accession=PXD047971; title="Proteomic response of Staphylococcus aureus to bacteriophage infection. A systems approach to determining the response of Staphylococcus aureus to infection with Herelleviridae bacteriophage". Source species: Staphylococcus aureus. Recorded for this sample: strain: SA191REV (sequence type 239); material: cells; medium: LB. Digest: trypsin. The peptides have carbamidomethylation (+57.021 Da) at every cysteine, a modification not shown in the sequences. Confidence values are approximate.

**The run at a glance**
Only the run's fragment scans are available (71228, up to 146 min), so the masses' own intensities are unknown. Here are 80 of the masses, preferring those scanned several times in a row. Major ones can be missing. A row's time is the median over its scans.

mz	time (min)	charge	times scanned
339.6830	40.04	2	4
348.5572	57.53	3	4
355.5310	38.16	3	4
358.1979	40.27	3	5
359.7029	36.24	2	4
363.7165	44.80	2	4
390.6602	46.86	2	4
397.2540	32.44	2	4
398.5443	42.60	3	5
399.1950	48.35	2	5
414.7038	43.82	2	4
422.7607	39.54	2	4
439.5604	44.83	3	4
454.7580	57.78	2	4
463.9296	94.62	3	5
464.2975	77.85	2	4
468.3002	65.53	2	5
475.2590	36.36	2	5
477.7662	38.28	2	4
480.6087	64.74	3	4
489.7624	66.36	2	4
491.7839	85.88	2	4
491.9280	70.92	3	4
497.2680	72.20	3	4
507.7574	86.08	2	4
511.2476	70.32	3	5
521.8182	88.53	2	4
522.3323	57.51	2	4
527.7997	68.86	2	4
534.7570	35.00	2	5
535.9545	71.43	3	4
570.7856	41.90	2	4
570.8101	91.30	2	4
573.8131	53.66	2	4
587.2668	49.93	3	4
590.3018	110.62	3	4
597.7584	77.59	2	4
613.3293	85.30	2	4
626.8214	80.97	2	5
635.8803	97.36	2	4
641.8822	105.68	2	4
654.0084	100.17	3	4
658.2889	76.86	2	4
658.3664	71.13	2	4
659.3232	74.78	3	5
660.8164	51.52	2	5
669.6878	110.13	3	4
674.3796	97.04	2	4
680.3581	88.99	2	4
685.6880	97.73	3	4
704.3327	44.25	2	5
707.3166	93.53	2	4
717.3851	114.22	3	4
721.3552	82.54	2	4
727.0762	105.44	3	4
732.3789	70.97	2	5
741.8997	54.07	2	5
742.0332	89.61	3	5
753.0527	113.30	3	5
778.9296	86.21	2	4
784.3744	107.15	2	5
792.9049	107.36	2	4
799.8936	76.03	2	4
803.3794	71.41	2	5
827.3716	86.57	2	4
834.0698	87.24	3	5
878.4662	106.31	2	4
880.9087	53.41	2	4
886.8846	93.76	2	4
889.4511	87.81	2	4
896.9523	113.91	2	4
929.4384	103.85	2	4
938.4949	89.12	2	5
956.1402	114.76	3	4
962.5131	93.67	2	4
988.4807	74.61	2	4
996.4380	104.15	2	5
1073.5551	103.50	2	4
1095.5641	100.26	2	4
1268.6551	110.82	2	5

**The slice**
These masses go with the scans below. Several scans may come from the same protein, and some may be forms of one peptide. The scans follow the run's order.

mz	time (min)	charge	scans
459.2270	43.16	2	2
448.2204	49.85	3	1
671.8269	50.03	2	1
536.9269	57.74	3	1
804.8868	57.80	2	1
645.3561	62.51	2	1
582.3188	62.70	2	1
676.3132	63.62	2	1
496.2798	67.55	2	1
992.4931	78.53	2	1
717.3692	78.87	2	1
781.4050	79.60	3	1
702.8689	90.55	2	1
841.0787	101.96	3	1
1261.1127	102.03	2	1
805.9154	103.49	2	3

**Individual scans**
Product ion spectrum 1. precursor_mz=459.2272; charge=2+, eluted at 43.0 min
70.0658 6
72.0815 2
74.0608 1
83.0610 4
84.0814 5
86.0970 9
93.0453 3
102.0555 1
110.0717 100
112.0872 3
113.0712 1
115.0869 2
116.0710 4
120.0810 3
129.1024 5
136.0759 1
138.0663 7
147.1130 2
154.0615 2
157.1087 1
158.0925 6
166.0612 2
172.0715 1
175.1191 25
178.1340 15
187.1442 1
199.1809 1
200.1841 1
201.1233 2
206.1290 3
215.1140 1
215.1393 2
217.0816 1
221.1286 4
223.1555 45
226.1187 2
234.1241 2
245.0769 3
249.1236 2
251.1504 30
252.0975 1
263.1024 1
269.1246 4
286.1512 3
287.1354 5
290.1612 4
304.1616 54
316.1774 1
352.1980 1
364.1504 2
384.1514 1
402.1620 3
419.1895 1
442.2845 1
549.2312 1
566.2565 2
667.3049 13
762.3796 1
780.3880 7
Assigned peaks:
mz,ion
175.1191,y1 +R
304.1616,y2 +E
419.1895,y3 +D
566.2565,y4 +F
667.3049,y5 +T
780.3880,y6 +L
251.1504,b2 +HL
352.1980,b3 +T
157.1087,y1-H2O
158.0925,y1-NH3
286.1512,y2-H2O
287.1354,y2-NH3
402.1620,y3-NH3
549.2312,y4-NH3
762.3796,y6-H2O
223.1555,a2
187.1442,int. LT-CO
215.1393,int. LT
217.0816,int. DE-CO
221.1286,int. TF-CO
245.0769,int. DE
249.1236,int. TF
263.1024,int. FD
364.1504,int. TFD
74.0608,imm(T)
86.0970,imm(L/I)
102.0555,imm(E)
110.0717,imm(H)
112.0872,imm(R-NH3)
120.0810,imm(F)
First choice: HLTFDER
P(correct): 99%
From: Uridine kinase (udk, P67410)

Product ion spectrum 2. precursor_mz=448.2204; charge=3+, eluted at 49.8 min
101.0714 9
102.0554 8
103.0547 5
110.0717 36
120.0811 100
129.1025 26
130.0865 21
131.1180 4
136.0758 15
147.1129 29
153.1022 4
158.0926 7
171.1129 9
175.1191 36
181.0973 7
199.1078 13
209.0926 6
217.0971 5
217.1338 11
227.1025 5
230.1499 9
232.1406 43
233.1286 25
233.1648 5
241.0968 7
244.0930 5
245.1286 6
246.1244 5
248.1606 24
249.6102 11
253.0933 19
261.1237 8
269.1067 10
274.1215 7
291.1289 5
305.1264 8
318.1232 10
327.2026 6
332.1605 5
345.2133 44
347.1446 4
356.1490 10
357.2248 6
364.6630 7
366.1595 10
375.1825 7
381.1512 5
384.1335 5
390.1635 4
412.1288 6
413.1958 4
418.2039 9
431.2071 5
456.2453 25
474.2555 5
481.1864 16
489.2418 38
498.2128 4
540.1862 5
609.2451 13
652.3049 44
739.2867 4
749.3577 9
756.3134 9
Assigned peaks:
mz,ion
147.1129,y1 +K
248.1606,y2 +T
345.2133,y3 +P
474.2555,y4 +E
366.1595,b3 +PMH
481.1864,b4 +D
241.0968,b4++
609.2451,b5 +Q
305.1264,b5++
756.3134,b6 +F
129.1025,y1-H2O
130.0865,y1-NH3
230.1499,y2-H2O
327.2026,y3-H2O
456.2453,y4-H2O
739.2867,b6-NH3
171.1129,int. PT-CO
181.0973,int. PT-H2O
199.1078,int. PT
209.0926,int. EP-H2O
227.1025,int. EP
244.0930,int. DQ
253.0933,int. HD
269.1067,int. MH
381.1512,int. HDQ
384.1335,int. MHD
101.0714,imm(Q)
102.0554,imm(E)
110.0717,imm(H)
120.0811,imm(F)
First choice: PMHDQFIEPTK
P(correct): 99%
From: Uridine kinase (udk, P67410)

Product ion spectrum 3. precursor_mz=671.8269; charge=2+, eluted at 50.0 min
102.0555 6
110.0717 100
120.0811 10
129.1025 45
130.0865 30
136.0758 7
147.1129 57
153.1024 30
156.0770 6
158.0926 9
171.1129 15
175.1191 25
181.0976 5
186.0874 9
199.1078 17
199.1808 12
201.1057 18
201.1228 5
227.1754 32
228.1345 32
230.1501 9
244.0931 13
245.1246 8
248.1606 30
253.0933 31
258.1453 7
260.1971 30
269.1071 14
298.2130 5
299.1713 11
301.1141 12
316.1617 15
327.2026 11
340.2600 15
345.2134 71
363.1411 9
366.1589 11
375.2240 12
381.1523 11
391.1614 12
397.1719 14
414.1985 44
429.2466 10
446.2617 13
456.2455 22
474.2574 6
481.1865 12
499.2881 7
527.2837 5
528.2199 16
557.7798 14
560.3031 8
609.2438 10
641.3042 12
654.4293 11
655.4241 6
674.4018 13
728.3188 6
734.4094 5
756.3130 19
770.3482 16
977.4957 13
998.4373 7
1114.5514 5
Same neutral mass as scan 2, at another charge and at about the same time. The peaks in common include scan 2's b3, b4, b5, b6, y1, y2, y3 and y4.
Assigned peaks:
mz,ion
147.1129,y1 +K
248.1606,y2 +T
345.2134,y3 +P
474.2574,y4 +E
734.4094,y6 +FI
977.4957,y8 +DQ
1114.5514,y9 +H
557.7798,y9++
366.1589,b3 +PMH
481.1865,b4 +D
609.2438,b5 +Q
756.3130,b6 +F
998.4373,b8 +IE
129.1025,y1-H2O
130.0865,y1-NH3
230.1501,y2-H2O
327.2026,y3-H2O
456.2455,y4-H2O
201.1057,a2
728.3188,a6
171.1129,int. PT-CO
181.0976,int. PT-H2O
199.1078,int. PT
244.0931,int. DQ
253.0933,int. HD
269.1071,int. MH
381.1523,int. HDQ
391.1614,int. DQF
528.2199,int. HDQF
102.0555,imm(E)
110.0717,imm(H)
120.0811,imm(F)
First choice: PMHDQFIEPTK
P(correct): 99%
From: Uridine kinase (udk, P67410)

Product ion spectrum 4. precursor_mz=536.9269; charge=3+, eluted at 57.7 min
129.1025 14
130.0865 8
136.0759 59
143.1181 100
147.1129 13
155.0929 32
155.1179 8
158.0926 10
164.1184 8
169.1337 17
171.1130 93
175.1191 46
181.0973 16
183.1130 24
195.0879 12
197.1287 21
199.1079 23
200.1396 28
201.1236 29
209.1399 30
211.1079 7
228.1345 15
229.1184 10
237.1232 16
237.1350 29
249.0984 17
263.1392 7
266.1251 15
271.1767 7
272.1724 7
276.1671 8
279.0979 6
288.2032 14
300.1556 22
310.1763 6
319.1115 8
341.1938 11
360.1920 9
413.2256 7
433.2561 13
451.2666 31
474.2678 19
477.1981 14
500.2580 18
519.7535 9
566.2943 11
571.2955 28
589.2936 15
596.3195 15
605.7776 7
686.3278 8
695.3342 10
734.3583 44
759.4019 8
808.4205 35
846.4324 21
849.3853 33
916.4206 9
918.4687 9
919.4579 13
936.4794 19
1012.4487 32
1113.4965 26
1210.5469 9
Assigned peaks:
mz,ion
175.1191,y1 +R
276.1671,y2 +T
413.2256,y3 +H
500.2580,y4 +S
571.2955,y5 +A
734.3583,y6 +Y
849.3853,y7 +D
1012.4487,y8 +Y
1113.4965,y9 +T
1210.5469,y10 +P
605.7776,y10++
171.1130,b2 +AV
300.1556,b3 +E
158.0926,y1-NH3
143.1181,a2
169.1337,int. VP-CO
181.0973,int. PT-H2O
197.1287,int. VP
199.1079,int. PT
201.1236,int. VE-CO
211.1079,int. VE-H2O
229.1184,int. VE
279.0979,int. YD
477.1981,int. PTYD
136.0759,imm(Y)
First choice: AVEVPTYDYASHTR
P(correct): 99%
From: Uridine kinase (udk, P67410)
Likely co-fragmented peptide: HVPVYVTEDMVGHK (3+), giving y1 147.1129, b2 237.1350, y3 341.1938, b4 433.2561, b5 596.3195, y6 686.3278, y8 916.4206

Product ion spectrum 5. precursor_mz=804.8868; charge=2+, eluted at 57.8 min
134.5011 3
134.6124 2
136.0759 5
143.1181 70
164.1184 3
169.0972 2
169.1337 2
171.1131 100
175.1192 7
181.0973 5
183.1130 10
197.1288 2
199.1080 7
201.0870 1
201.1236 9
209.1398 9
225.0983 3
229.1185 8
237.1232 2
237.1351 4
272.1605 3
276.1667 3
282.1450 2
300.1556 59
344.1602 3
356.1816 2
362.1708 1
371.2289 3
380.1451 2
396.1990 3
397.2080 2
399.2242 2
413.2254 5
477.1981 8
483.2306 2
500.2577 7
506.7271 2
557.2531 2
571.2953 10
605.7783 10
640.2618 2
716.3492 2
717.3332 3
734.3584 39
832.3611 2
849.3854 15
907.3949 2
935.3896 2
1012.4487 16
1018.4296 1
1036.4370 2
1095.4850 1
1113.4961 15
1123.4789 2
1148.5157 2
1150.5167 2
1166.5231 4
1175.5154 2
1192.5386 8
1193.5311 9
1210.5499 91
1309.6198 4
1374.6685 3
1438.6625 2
Same neutral mass as scan 4, in a different charge state and at about the same time. Shared peaks include scan 4's y4, y5, y6, y7, y8, y9, y10 and y10++.
Assigned peaks:
mz,ion
175.1192,y1 +R
276.1667,y2 +T
413.2254,y3 +H
500.2577,y4 +S
571.2953,y5 +A
734.3584,y6 +Y
849.3854,y7 +D
1012.4487,y8 +Y
506.7271,y8++
1113.4961,y9 +T
557.2531,y9++
1210.5499,y10 +P
605.7783,y10++
1309.6198,y11 +V
1438.6625,y12 +E
171.1131,b2 +AV
300.1556,b3 +E
399.2242,b4 +V
396.1990,y3-NH3
483.2306,y4-NH3
716.3492,y6-H2O
717.3332,y6-NH3
832.3611,y7-NH3
1095.4850,y9-H2O
1192.5386,y10-H2O
1193.5311,y10-NH3
282.1450,b3-H2O
143.1181,a2
272.1605,a3
371.2289,a4
169.1337,int. VP-CO
181.0973,int. PT-H2O
197.1288,int. VP
199.1080,int. PT
201.1236,int. VE-CO
225.0983,int. SH
229.1185,int. VE
344.1602,int. PTY-H2O
362.1708,int. PTY
380.1451,int. TYD
477.1981,int. PTYD
640.2618,int. PTYDY
136.0759,imm(Y)
First choice: AVEVPTYDYASHTR
P(correct): 99%
From: Uridine kinase (udk, P67410)

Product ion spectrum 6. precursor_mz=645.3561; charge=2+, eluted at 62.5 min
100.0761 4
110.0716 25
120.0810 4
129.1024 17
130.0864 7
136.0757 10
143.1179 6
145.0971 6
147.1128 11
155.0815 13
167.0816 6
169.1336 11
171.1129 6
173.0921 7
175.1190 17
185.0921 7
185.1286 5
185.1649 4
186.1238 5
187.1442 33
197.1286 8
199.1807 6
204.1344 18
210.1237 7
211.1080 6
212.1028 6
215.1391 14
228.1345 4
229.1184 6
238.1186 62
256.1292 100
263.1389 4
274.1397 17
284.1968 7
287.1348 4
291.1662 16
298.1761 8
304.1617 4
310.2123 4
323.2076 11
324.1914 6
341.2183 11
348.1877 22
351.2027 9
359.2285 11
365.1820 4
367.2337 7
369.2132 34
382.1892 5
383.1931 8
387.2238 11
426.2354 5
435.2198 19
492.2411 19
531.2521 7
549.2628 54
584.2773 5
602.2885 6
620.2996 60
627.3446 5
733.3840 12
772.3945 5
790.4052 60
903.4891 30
Assigned peaks:
mz,ion
147.1128,y1 +K
204.1344,y2 +G
291.1662,y3 +S
348.1877,y4 +G
435.2198,y5 +S
492.2411,y6 +G
549.2628,y7 +G
620.2996,y8 +A
733.3840,y9 +I
790.4052,y10 +G
903.4891,y11 +I
173.0921,b2 +AT
274.1397,b3 +T
387.2238,b4 +I
129.1024,y1-H2O
130.0864,y1-NH3
186.1238,y2-H2O
531.2521,y7-H2O
602.2885,y8-H2O
772.3945,y10-H2O
155.0815,b2-H2O
256.1292,b3-H2O
369.2132,b4-H2O
145.0971,a2
359.2285,a4
143.1179,int. IG-CO
171.1129,int. IG
185.1286,int. IA
187.1442,int. TI-CO
197.1286,int. TI-H2O
215.1391,int. TI
284.1968,int. IIG
First choice: ATTIIGIAGGSGSGK
P(correct): 99%
From: Uridine kinase (udk, P67410)

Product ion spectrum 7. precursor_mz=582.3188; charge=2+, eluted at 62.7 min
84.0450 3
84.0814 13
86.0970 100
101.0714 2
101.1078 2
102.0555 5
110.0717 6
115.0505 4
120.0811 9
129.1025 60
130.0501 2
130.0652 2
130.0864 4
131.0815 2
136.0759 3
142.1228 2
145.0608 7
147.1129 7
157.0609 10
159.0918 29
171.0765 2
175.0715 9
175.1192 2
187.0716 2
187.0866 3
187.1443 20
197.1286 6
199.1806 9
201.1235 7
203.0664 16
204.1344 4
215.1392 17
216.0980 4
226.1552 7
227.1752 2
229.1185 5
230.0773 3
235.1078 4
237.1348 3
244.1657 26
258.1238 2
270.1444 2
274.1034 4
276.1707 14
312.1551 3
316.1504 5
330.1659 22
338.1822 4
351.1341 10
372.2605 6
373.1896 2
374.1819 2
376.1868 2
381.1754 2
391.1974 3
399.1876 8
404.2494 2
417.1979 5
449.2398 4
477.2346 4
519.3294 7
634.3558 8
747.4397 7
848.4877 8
Assigned peaks:
mz,ion
147.1129,y1 +K
244.1657,y2 +P
372.2605,y3 +K
519.3294,y4 +F
634.3558,y5 +D
747.4397,y6 +I
848.4877,y7 +T
203.0664,b2 +SD
316.1504,b3 +I
417.1979,b4 +T
129.1025,y1-H2O
130.0864,y1-NH3
226.1552,y2-H2O
399.1876,b4-H2O
175.0715,a2
187.1443,int. IT-CO
197.1286,int. IT-H2O
201.1235,int. DI-CO
215.1392,int. IT
229.1185,int. DI
276.1707,int. FK
312.1551,int. DIT-H2O
330.1659,int. DIT
376.1868,int. IDF
391.1974,int. DFK
477.2346,int. TIDF
84.0814,imm(K-NH3)
86.0970,imm(L/I)
101.1078,imm(K)
120.0811,imm(F)
First choice: SDITIDFKPK
P(correct): 99%
From: Uridine kinase (udk, P67410)

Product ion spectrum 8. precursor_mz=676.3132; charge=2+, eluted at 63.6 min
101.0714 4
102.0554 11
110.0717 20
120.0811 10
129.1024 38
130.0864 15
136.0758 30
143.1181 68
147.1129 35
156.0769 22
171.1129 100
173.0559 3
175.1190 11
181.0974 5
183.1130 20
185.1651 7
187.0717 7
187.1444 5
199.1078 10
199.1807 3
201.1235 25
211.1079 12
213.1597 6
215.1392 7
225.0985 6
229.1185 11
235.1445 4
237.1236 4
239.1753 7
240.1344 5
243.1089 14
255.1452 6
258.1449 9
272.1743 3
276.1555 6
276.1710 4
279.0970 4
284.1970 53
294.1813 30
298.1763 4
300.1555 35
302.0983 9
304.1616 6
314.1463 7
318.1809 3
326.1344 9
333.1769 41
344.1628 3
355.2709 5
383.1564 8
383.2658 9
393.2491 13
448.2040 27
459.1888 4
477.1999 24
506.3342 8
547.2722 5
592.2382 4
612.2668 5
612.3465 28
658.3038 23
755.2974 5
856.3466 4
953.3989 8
Compared with scan 4, the neutral mass is about 257.15 Da lighter. Recurring here: scan 4's b2 and b3. Shifted by that mass: that scan's y3 to 156.0769 (y1 here), y4 to 243.1089 (y2 here), y5 to 314.1463 (y3 here), y7 to 592.2382 (y5 here), y8 to 755.2974 (y6 here).
Assigned peaks:
mz,ion
156.0769,y1 +H
243.1089,y2 +S
314.1463,y3 +A
592.2382,y5 +DY
755.2974,y6 +Y
856.3466,y7 +T
953.3989,y8 +P
171.1129,b2 +AV
300.1555,b3 +E
225.0985,y2-H2O
143.1181,a2
298.1763,int. VPT
477.1999,int. PTYD
102.0554,imm(E)
110.0717,imm(H)
136.0758,imm(Y)
First choice: AVEVPTYDYASH
P(correct): 99%
From: Uridine kinase (udk, P67410)

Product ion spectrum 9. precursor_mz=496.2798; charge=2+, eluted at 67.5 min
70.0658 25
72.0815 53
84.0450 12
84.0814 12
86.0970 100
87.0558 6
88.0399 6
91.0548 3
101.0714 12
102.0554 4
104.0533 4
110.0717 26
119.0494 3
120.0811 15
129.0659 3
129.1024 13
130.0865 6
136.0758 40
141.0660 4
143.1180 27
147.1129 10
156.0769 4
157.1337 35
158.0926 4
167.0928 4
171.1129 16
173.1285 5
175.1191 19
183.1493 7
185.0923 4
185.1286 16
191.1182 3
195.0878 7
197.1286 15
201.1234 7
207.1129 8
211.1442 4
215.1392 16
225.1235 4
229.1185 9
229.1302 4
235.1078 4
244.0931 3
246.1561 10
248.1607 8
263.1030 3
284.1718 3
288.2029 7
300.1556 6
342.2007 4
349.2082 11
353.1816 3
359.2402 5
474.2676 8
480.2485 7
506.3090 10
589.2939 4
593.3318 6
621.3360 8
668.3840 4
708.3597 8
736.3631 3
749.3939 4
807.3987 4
Assigned peaks:
mz,ion
147.1129,y1 +K
248.1607,y2 +T
349.2082,y3 +T
480.2485,y4 +M
593.3318,y5 +I
708.3597,y6 +D
171.1129,b2 +VA
129.1024,y1-H2O
130.0865,y1-NH3
143.1180,a2
300.1556,int. AID
342.2007,int. IDI
72.0815,imm(V)
84.0814,imm(K-NH3)
86.0970,imm(L/I)
88.0399,imm(D)
104.0533,imm(M)
First choice: VAIDIMTTK
P(correct): 99%
From: Uridine kinase (udk, P67410)
Likely co-fragmented peptide: ALAFDGEIR (2+), giving y1 175.1191, b2 185.1286, y2 288.2029, y4 474.2676, y5 589.2939, y6 736.3631, y7 807.3987

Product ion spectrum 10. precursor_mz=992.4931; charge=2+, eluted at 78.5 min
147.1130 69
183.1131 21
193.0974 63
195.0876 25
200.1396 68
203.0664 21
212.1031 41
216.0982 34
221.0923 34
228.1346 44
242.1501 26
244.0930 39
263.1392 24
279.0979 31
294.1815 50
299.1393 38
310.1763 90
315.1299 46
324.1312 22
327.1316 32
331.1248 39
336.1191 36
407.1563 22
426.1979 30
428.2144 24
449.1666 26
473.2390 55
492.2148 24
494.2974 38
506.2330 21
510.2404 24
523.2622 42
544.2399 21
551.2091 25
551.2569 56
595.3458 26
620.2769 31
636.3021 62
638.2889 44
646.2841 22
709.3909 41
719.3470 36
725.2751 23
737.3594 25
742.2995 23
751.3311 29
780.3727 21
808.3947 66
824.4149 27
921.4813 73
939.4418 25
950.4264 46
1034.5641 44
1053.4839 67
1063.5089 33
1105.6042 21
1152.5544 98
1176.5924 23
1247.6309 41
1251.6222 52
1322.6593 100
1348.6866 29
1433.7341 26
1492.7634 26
Assigned peaks:
mz,ion
147.1130,y1 +K
310.1763,y2 +Y
473.2390,y3 +Y
636.3021,y4 +Y
751.3311,y5 +D
950.4264,y7 +AQ
1063.5089,y8 +L
1176.5924,y9 +L
1247.6309,y10 +A
1433.7341,y12 +SV
228.1346,b2 +NL
551.2569,b5 +EGH
638.2889,b6 +S
737.3594,b7 +V
808.3947,b8 +A
921.4813,b9 +L
1034.5641,b10 +L
1105.6042,b11 +A
1348.6866,b13 +QD
620.2769,b6-H2O
719.3470,b7-H2O
200.1396,a2
523.2622,a5
195.0876,int. GH
216.0982,int. QD-CO
244.0930,int. QD
279.0979,int. DY
299.1393,int. YY-CO
315.1299,int. AQD
324.1312,int. EGH
327.1316,int. YY
407.1563,int. QDY
428.2144,int. LAQD
First choice: NLEGHSVALLAQDYYYK
P(correct): 99%
From: Uridine kinase (udk, P67410)
Likely co-fragmented peptide: GYDSAGIAVVNDDNTTVFK (2+), giving b2 221.0923, y2 294.1815, b3 336.1191, y4 494.2974, b6 551.2091, y5 595.3458, y6 709.3909, y7 824.4149, y8 939.4418, y9 1053.4839, y10 1152.5544, y11 1251.6222, y12 1322.6593, y14 1492.7634

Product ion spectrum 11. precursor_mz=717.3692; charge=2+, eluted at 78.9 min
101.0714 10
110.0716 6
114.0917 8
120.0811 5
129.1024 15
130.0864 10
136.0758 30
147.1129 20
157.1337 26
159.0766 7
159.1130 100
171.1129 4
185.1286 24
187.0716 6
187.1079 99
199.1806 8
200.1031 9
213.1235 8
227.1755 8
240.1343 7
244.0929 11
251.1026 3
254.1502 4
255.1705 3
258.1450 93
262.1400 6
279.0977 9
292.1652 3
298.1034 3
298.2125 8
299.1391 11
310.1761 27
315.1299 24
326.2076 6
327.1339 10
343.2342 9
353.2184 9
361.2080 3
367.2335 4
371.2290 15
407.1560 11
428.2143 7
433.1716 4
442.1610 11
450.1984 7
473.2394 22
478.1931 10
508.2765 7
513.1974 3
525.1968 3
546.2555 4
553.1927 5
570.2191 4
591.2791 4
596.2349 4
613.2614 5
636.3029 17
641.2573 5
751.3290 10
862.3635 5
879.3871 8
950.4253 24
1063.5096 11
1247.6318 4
Relative to scan 10, this peptide measures about 550.25 Da lighter. Shared peaks include that scan's y1, y2, y3, y4, y5, y7, y8 and y10. Moved by the same mass: that scan's b7 to 187.1079 (b2 here), b8 to 258.1450 (b3 here), b9 to 371.2290 (b4 here).
Assigned peaks:
mz,ion
147.1129,y1 +K
310.1761,y2 +Y
473.2394,y3 +Y
636.3029,y4 +Y
751.3290,y5 +D
879.3871,y6 +Q
950.4253,y7 +A
1063.5096,y8 +L
1247.6318,y10 +AL
187.1079,b2 +SV
258.1450,b3 +A
371.2290,b4 +L
129.1024,y1-H2O
130.0864,y1-NH3
292.1652,y2-H2O
862.3635,y6-NH3
240.1343,b3-H2O
353.2184,b4-H2O
159.1130,a2
343.2342,a4
157.1337,int. AL-CO
171.1129,int. VA
185.1286,int. AL
199.1806,int. LL-CO
200.1031,int. AQ
227.1755,int. LL
244.0929,int. QD
251.1026,int. DY-CO
279.0977,int. DY
298.2125,int. ALL
299.1391,int. YY-CO
315.1299,int. AQD
327.1339,int. YY
407.1560,int. QDY
428.2143,int. LAQD
442.1610,int. DYY
478.1931,int. AQDY
570.2191,int. QDYY
101.0714,imm(Q)
136.0758,imm(Y)
First choice: SVALLAQDYYYK
P(correct): 99%
From: Uridine kinase (udk, P67410)

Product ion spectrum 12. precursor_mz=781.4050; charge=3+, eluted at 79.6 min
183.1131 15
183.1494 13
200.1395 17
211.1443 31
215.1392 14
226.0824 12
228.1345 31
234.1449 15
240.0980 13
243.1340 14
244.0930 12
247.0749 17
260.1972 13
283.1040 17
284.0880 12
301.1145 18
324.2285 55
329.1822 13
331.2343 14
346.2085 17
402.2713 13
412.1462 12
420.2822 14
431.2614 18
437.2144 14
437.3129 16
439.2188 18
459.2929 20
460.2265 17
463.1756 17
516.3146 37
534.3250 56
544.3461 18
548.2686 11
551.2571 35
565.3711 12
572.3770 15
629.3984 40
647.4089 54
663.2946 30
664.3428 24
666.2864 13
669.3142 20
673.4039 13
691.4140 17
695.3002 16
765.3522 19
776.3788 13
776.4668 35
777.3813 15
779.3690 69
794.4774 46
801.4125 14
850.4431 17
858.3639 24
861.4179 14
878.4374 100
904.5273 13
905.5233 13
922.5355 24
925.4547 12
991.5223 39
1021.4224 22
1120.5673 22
Assigned peaks: -
First choice: unidentified

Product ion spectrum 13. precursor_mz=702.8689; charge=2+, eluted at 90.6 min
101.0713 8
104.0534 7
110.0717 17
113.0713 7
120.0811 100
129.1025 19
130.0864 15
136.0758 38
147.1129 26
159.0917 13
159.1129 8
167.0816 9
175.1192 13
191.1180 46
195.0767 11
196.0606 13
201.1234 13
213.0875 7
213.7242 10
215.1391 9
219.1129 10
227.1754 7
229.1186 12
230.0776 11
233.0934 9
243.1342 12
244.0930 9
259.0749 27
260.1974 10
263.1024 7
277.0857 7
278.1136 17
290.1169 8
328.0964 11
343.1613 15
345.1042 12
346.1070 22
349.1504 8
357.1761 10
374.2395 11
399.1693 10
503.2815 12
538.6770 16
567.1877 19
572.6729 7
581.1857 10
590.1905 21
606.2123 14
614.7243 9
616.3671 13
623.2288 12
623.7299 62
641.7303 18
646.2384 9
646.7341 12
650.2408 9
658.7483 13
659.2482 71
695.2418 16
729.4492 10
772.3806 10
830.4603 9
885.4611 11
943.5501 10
Assigned peaks:
mz,ion
147.1129,y1 +K
260.1974,y2 +L
374.2395,y3 +N
503.2815,y4 +E
616.3671,y5 +I
729.4492,y6 +L
219.1129,b2 +AF
129.1025,y1-H2O
130.0864,y1-NH3
191.1180,a2
343.1613,int. NDL
345.1042,int. DND
357.1761,int. IEN
120.0811,imm(F)
First choice: AFDNDLLIENLK
P(correct): 95%
From: Uridine kinase (udk, P67410)

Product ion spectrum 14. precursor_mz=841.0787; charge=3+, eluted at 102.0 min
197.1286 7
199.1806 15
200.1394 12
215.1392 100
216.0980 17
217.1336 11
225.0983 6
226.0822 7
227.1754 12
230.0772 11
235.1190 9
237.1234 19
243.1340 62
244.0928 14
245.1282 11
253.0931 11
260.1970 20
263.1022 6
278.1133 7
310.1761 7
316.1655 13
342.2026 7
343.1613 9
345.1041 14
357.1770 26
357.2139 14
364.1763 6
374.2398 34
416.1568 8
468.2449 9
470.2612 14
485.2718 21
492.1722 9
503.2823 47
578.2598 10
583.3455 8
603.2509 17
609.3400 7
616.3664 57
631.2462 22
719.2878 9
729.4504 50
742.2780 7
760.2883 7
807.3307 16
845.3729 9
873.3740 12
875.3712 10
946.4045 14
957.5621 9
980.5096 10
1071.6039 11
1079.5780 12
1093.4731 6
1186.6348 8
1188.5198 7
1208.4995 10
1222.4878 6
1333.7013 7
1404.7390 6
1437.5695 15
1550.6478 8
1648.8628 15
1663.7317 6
Relative to scan 13, the neutral mass is about 1116.49 Da heavier. The peaks in common include that scan's y2, y3, y4, y5 and y6.
Assigned peaks:
mz,ion
260.1970,y2 +LK
374.2398,y3 +N
503.2823,y4 +E
616.3664,y5 +I
729.4504,y6 +L
957.5621,y8 +DL
1071.6039,y9 +N
1186.6348,y10 +D
1333.7013,y11 +F
1404.7390,y12 +A
1648.8628,y14 +PF
243.1340,b2 +LE
873.3740,b7
357.2139,y3-NH3
485.2718,y4-H2O
719.2878,b6-NH3
215.1392,a2
199.1806,int. LL-CO
216.0980,int. TN
217.1336,int. PF-CO
225.0983,int. DH-CO
226.0822,int. EN-H2O
227.1754,int. LL
230.0772,int. DN
235.1190,int. HP
244.0928,int. EN
245.1282,int. PF
253.0931,int. DH
263.1022,int. FD
278.1133,int. NY
316.1655,int. PFA
342.2026,int. DLL
343.1613,int. NDL
345.1041,int. DND
357.1770,int. IEN
416.1568,int. YDH
470.2612,int. LIEN
492.1722,int. FDND
578.2598,int. PFAFD
First choice: LETNYDHPFAFDNDLLIENLK
P(correct): 99%
From: Uridine kinase (udk, P67410)

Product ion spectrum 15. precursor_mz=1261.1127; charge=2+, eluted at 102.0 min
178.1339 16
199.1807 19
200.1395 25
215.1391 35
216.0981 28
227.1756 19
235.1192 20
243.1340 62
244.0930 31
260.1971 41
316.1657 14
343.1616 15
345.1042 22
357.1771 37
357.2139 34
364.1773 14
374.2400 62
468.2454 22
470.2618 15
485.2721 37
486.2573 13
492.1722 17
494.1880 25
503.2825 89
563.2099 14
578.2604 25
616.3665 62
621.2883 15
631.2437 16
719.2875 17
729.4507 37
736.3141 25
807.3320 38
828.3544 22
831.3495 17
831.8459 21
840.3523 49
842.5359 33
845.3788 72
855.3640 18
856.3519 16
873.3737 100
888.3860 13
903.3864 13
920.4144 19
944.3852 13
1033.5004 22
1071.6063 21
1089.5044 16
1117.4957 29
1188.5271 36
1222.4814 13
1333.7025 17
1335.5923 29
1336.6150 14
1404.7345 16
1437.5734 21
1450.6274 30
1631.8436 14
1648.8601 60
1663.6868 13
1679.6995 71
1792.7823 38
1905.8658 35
Same neutral mass as scan 14, at another charge and at about the same time. The peaks in common include that scan's y3, y4, y5, y6, y9, y11, y12 and y14.
Assigned peaks:
mz,ion
260.1971,y2 +LK
374.2400,y3 +N
503.2825,y4 +E
616.3665,y5 +I
729.4507,y6 +L
842.5359,y7 +L
1071.6063,y9 +ND
1333.7025,y11 +FD
1404.7345,y12 +A
1648.8601,y14 +PF
243.1340,b2 +LE
621.2883,b5 +TNY
736.3141,b6 +D
873.3737,b7 +H
1117.4957,b9 +PF
1188.5271,b10 +A
1335.5923,b11 +F
1450.6274,b12 +D
1679.6995,b14 +ND
840.3523,b14++
1792.7823,b15 +L
1905.8658,b16 +L
357.2139,y3-NH3
485.2721,y4-H2O
486.2573,y4-NH3
1631.8436,y14-NH3
719.2875,b6-NH3
855.3640,b7-H2O
856.3519,b7-NH3
831.3495,b14-H2O++
831.8459,b14-NH3++
888.3860,b15-NH3++
215.1391,a2
845.3788,a7
1089.5044,a9
199.1807,int. LL-CO
216.0981,int. TN
227.1756,int. LL
235.1192,int. HP
244.0930,int. EN
316.1657,int. PFA
343.1616,int. NDL
345.1042,int. DND
357.1771,int. IEN
470.2618,int. LIEN
492.1722,int. FDND
494.1880,int. TNYD
578.2604,int. PFAFD
First choice: LETNYDHPFAFDNDLLIENLK
P(correct): 99%
From: Uridine kinase (udk, P67410)

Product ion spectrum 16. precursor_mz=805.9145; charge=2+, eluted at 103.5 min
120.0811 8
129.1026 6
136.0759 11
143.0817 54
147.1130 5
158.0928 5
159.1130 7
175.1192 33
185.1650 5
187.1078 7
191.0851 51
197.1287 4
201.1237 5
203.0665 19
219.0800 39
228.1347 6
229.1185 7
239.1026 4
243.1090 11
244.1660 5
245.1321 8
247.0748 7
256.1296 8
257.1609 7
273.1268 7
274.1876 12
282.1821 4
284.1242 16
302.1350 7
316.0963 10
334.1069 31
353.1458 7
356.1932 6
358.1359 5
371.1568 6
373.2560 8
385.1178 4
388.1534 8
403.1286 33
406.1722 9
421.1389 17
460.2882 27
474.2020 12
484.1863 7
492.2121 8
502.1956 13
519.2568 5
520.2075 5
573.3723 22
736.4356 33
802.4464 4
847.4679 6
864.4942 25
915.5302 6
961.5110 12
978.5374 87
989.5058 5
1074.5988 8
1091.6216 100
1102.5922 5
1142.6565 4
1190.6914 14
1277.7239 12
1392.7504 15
Assigned peaks:
mz,ion
175.1192,y1 +R
274.1876,y2 +V
373.2560,y3 +V
460.2882,y4 +S
573.3723,y5 +L
736.4356,y6 +Y
864.4942,y7 +Q
978.5374,y8 +N
1091.6216,y9 +I
1190.6914,y10 +V
1277.7239,y11 +S
1392.7504,y12 +D
219.0800,b2 +SM
334.1069,b3 +D
421.1389,b4 +S
520.2075,b5 +V
158.0928,y1-NH3
257.1609,y2-NH3
847.4679,y7-NH3
961.5110,y8-NH3
1074.5988,y9-NH3
316.0963,b3-H2O
403.1286,b4-H2O
502.1956,b5-H2O
191.0851,a2
492.2121,a5
159.1130,int. SV-CO
187.1078,int. SV
201.1237,int. LS
203.0665,int. DS
228.1347,int. IN
243.1090,int. NQ
247.0748,int. MD
284.1242,int. DSV-H2O
302.1350,int. DSV
356.1932,int. INQ
406.1722,int. NQY
519.2568,int. INQY
136.0759,imm(Y)
First choice: SMDSVINQYLSVVR
P(correct): 99%
From: Uridine kinase (udk, P67410)

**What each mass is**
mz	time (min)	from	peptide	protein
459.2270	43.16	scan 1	HLTFDER	udk
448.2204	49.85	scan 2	PMHDQFIEPTK	udk
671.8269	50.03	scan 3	PMHDQFIEPTK	udk
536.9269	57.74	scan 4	AVEVPTYDYASHTR	udk
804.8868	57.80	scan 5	AVEVPTYDYASHTR	udk
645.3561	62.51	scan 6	ATTIIGIAGGSGSGK	udk
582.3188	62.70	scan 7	SDITIDFKPK	udk
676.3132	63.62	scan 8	AVEVPTYDYASH	udk
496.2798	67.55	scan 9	VAIDIMTTK	udk
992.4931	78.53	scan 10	NLEGHSVALLAQDYYYK	udk
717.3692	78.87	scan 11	SVALLAQDYYYK	udk
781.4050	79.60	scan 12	no label	-
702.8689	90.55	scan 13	AFDNDLLIENLK	udk
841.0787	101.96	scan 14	LETNYDHPFAFDNDLLIENLK	udk
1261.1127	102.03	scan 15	LETNYDHPFAFDNDLLIENLK	udk
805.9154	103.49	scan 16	SMDSVINQYLSVVR	udk

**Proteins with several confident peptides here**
- Scans 1, 2, 3, 4, 5, 6, 7, 8, 9, 10, 11, 13, 14, 15 and 16: 12 peptides of Uridine kinase (udk, P67410). These scans cover residues 3-17, 27-43, 47-74, 81-104, 152-176 and 191-199 of its 207 residues.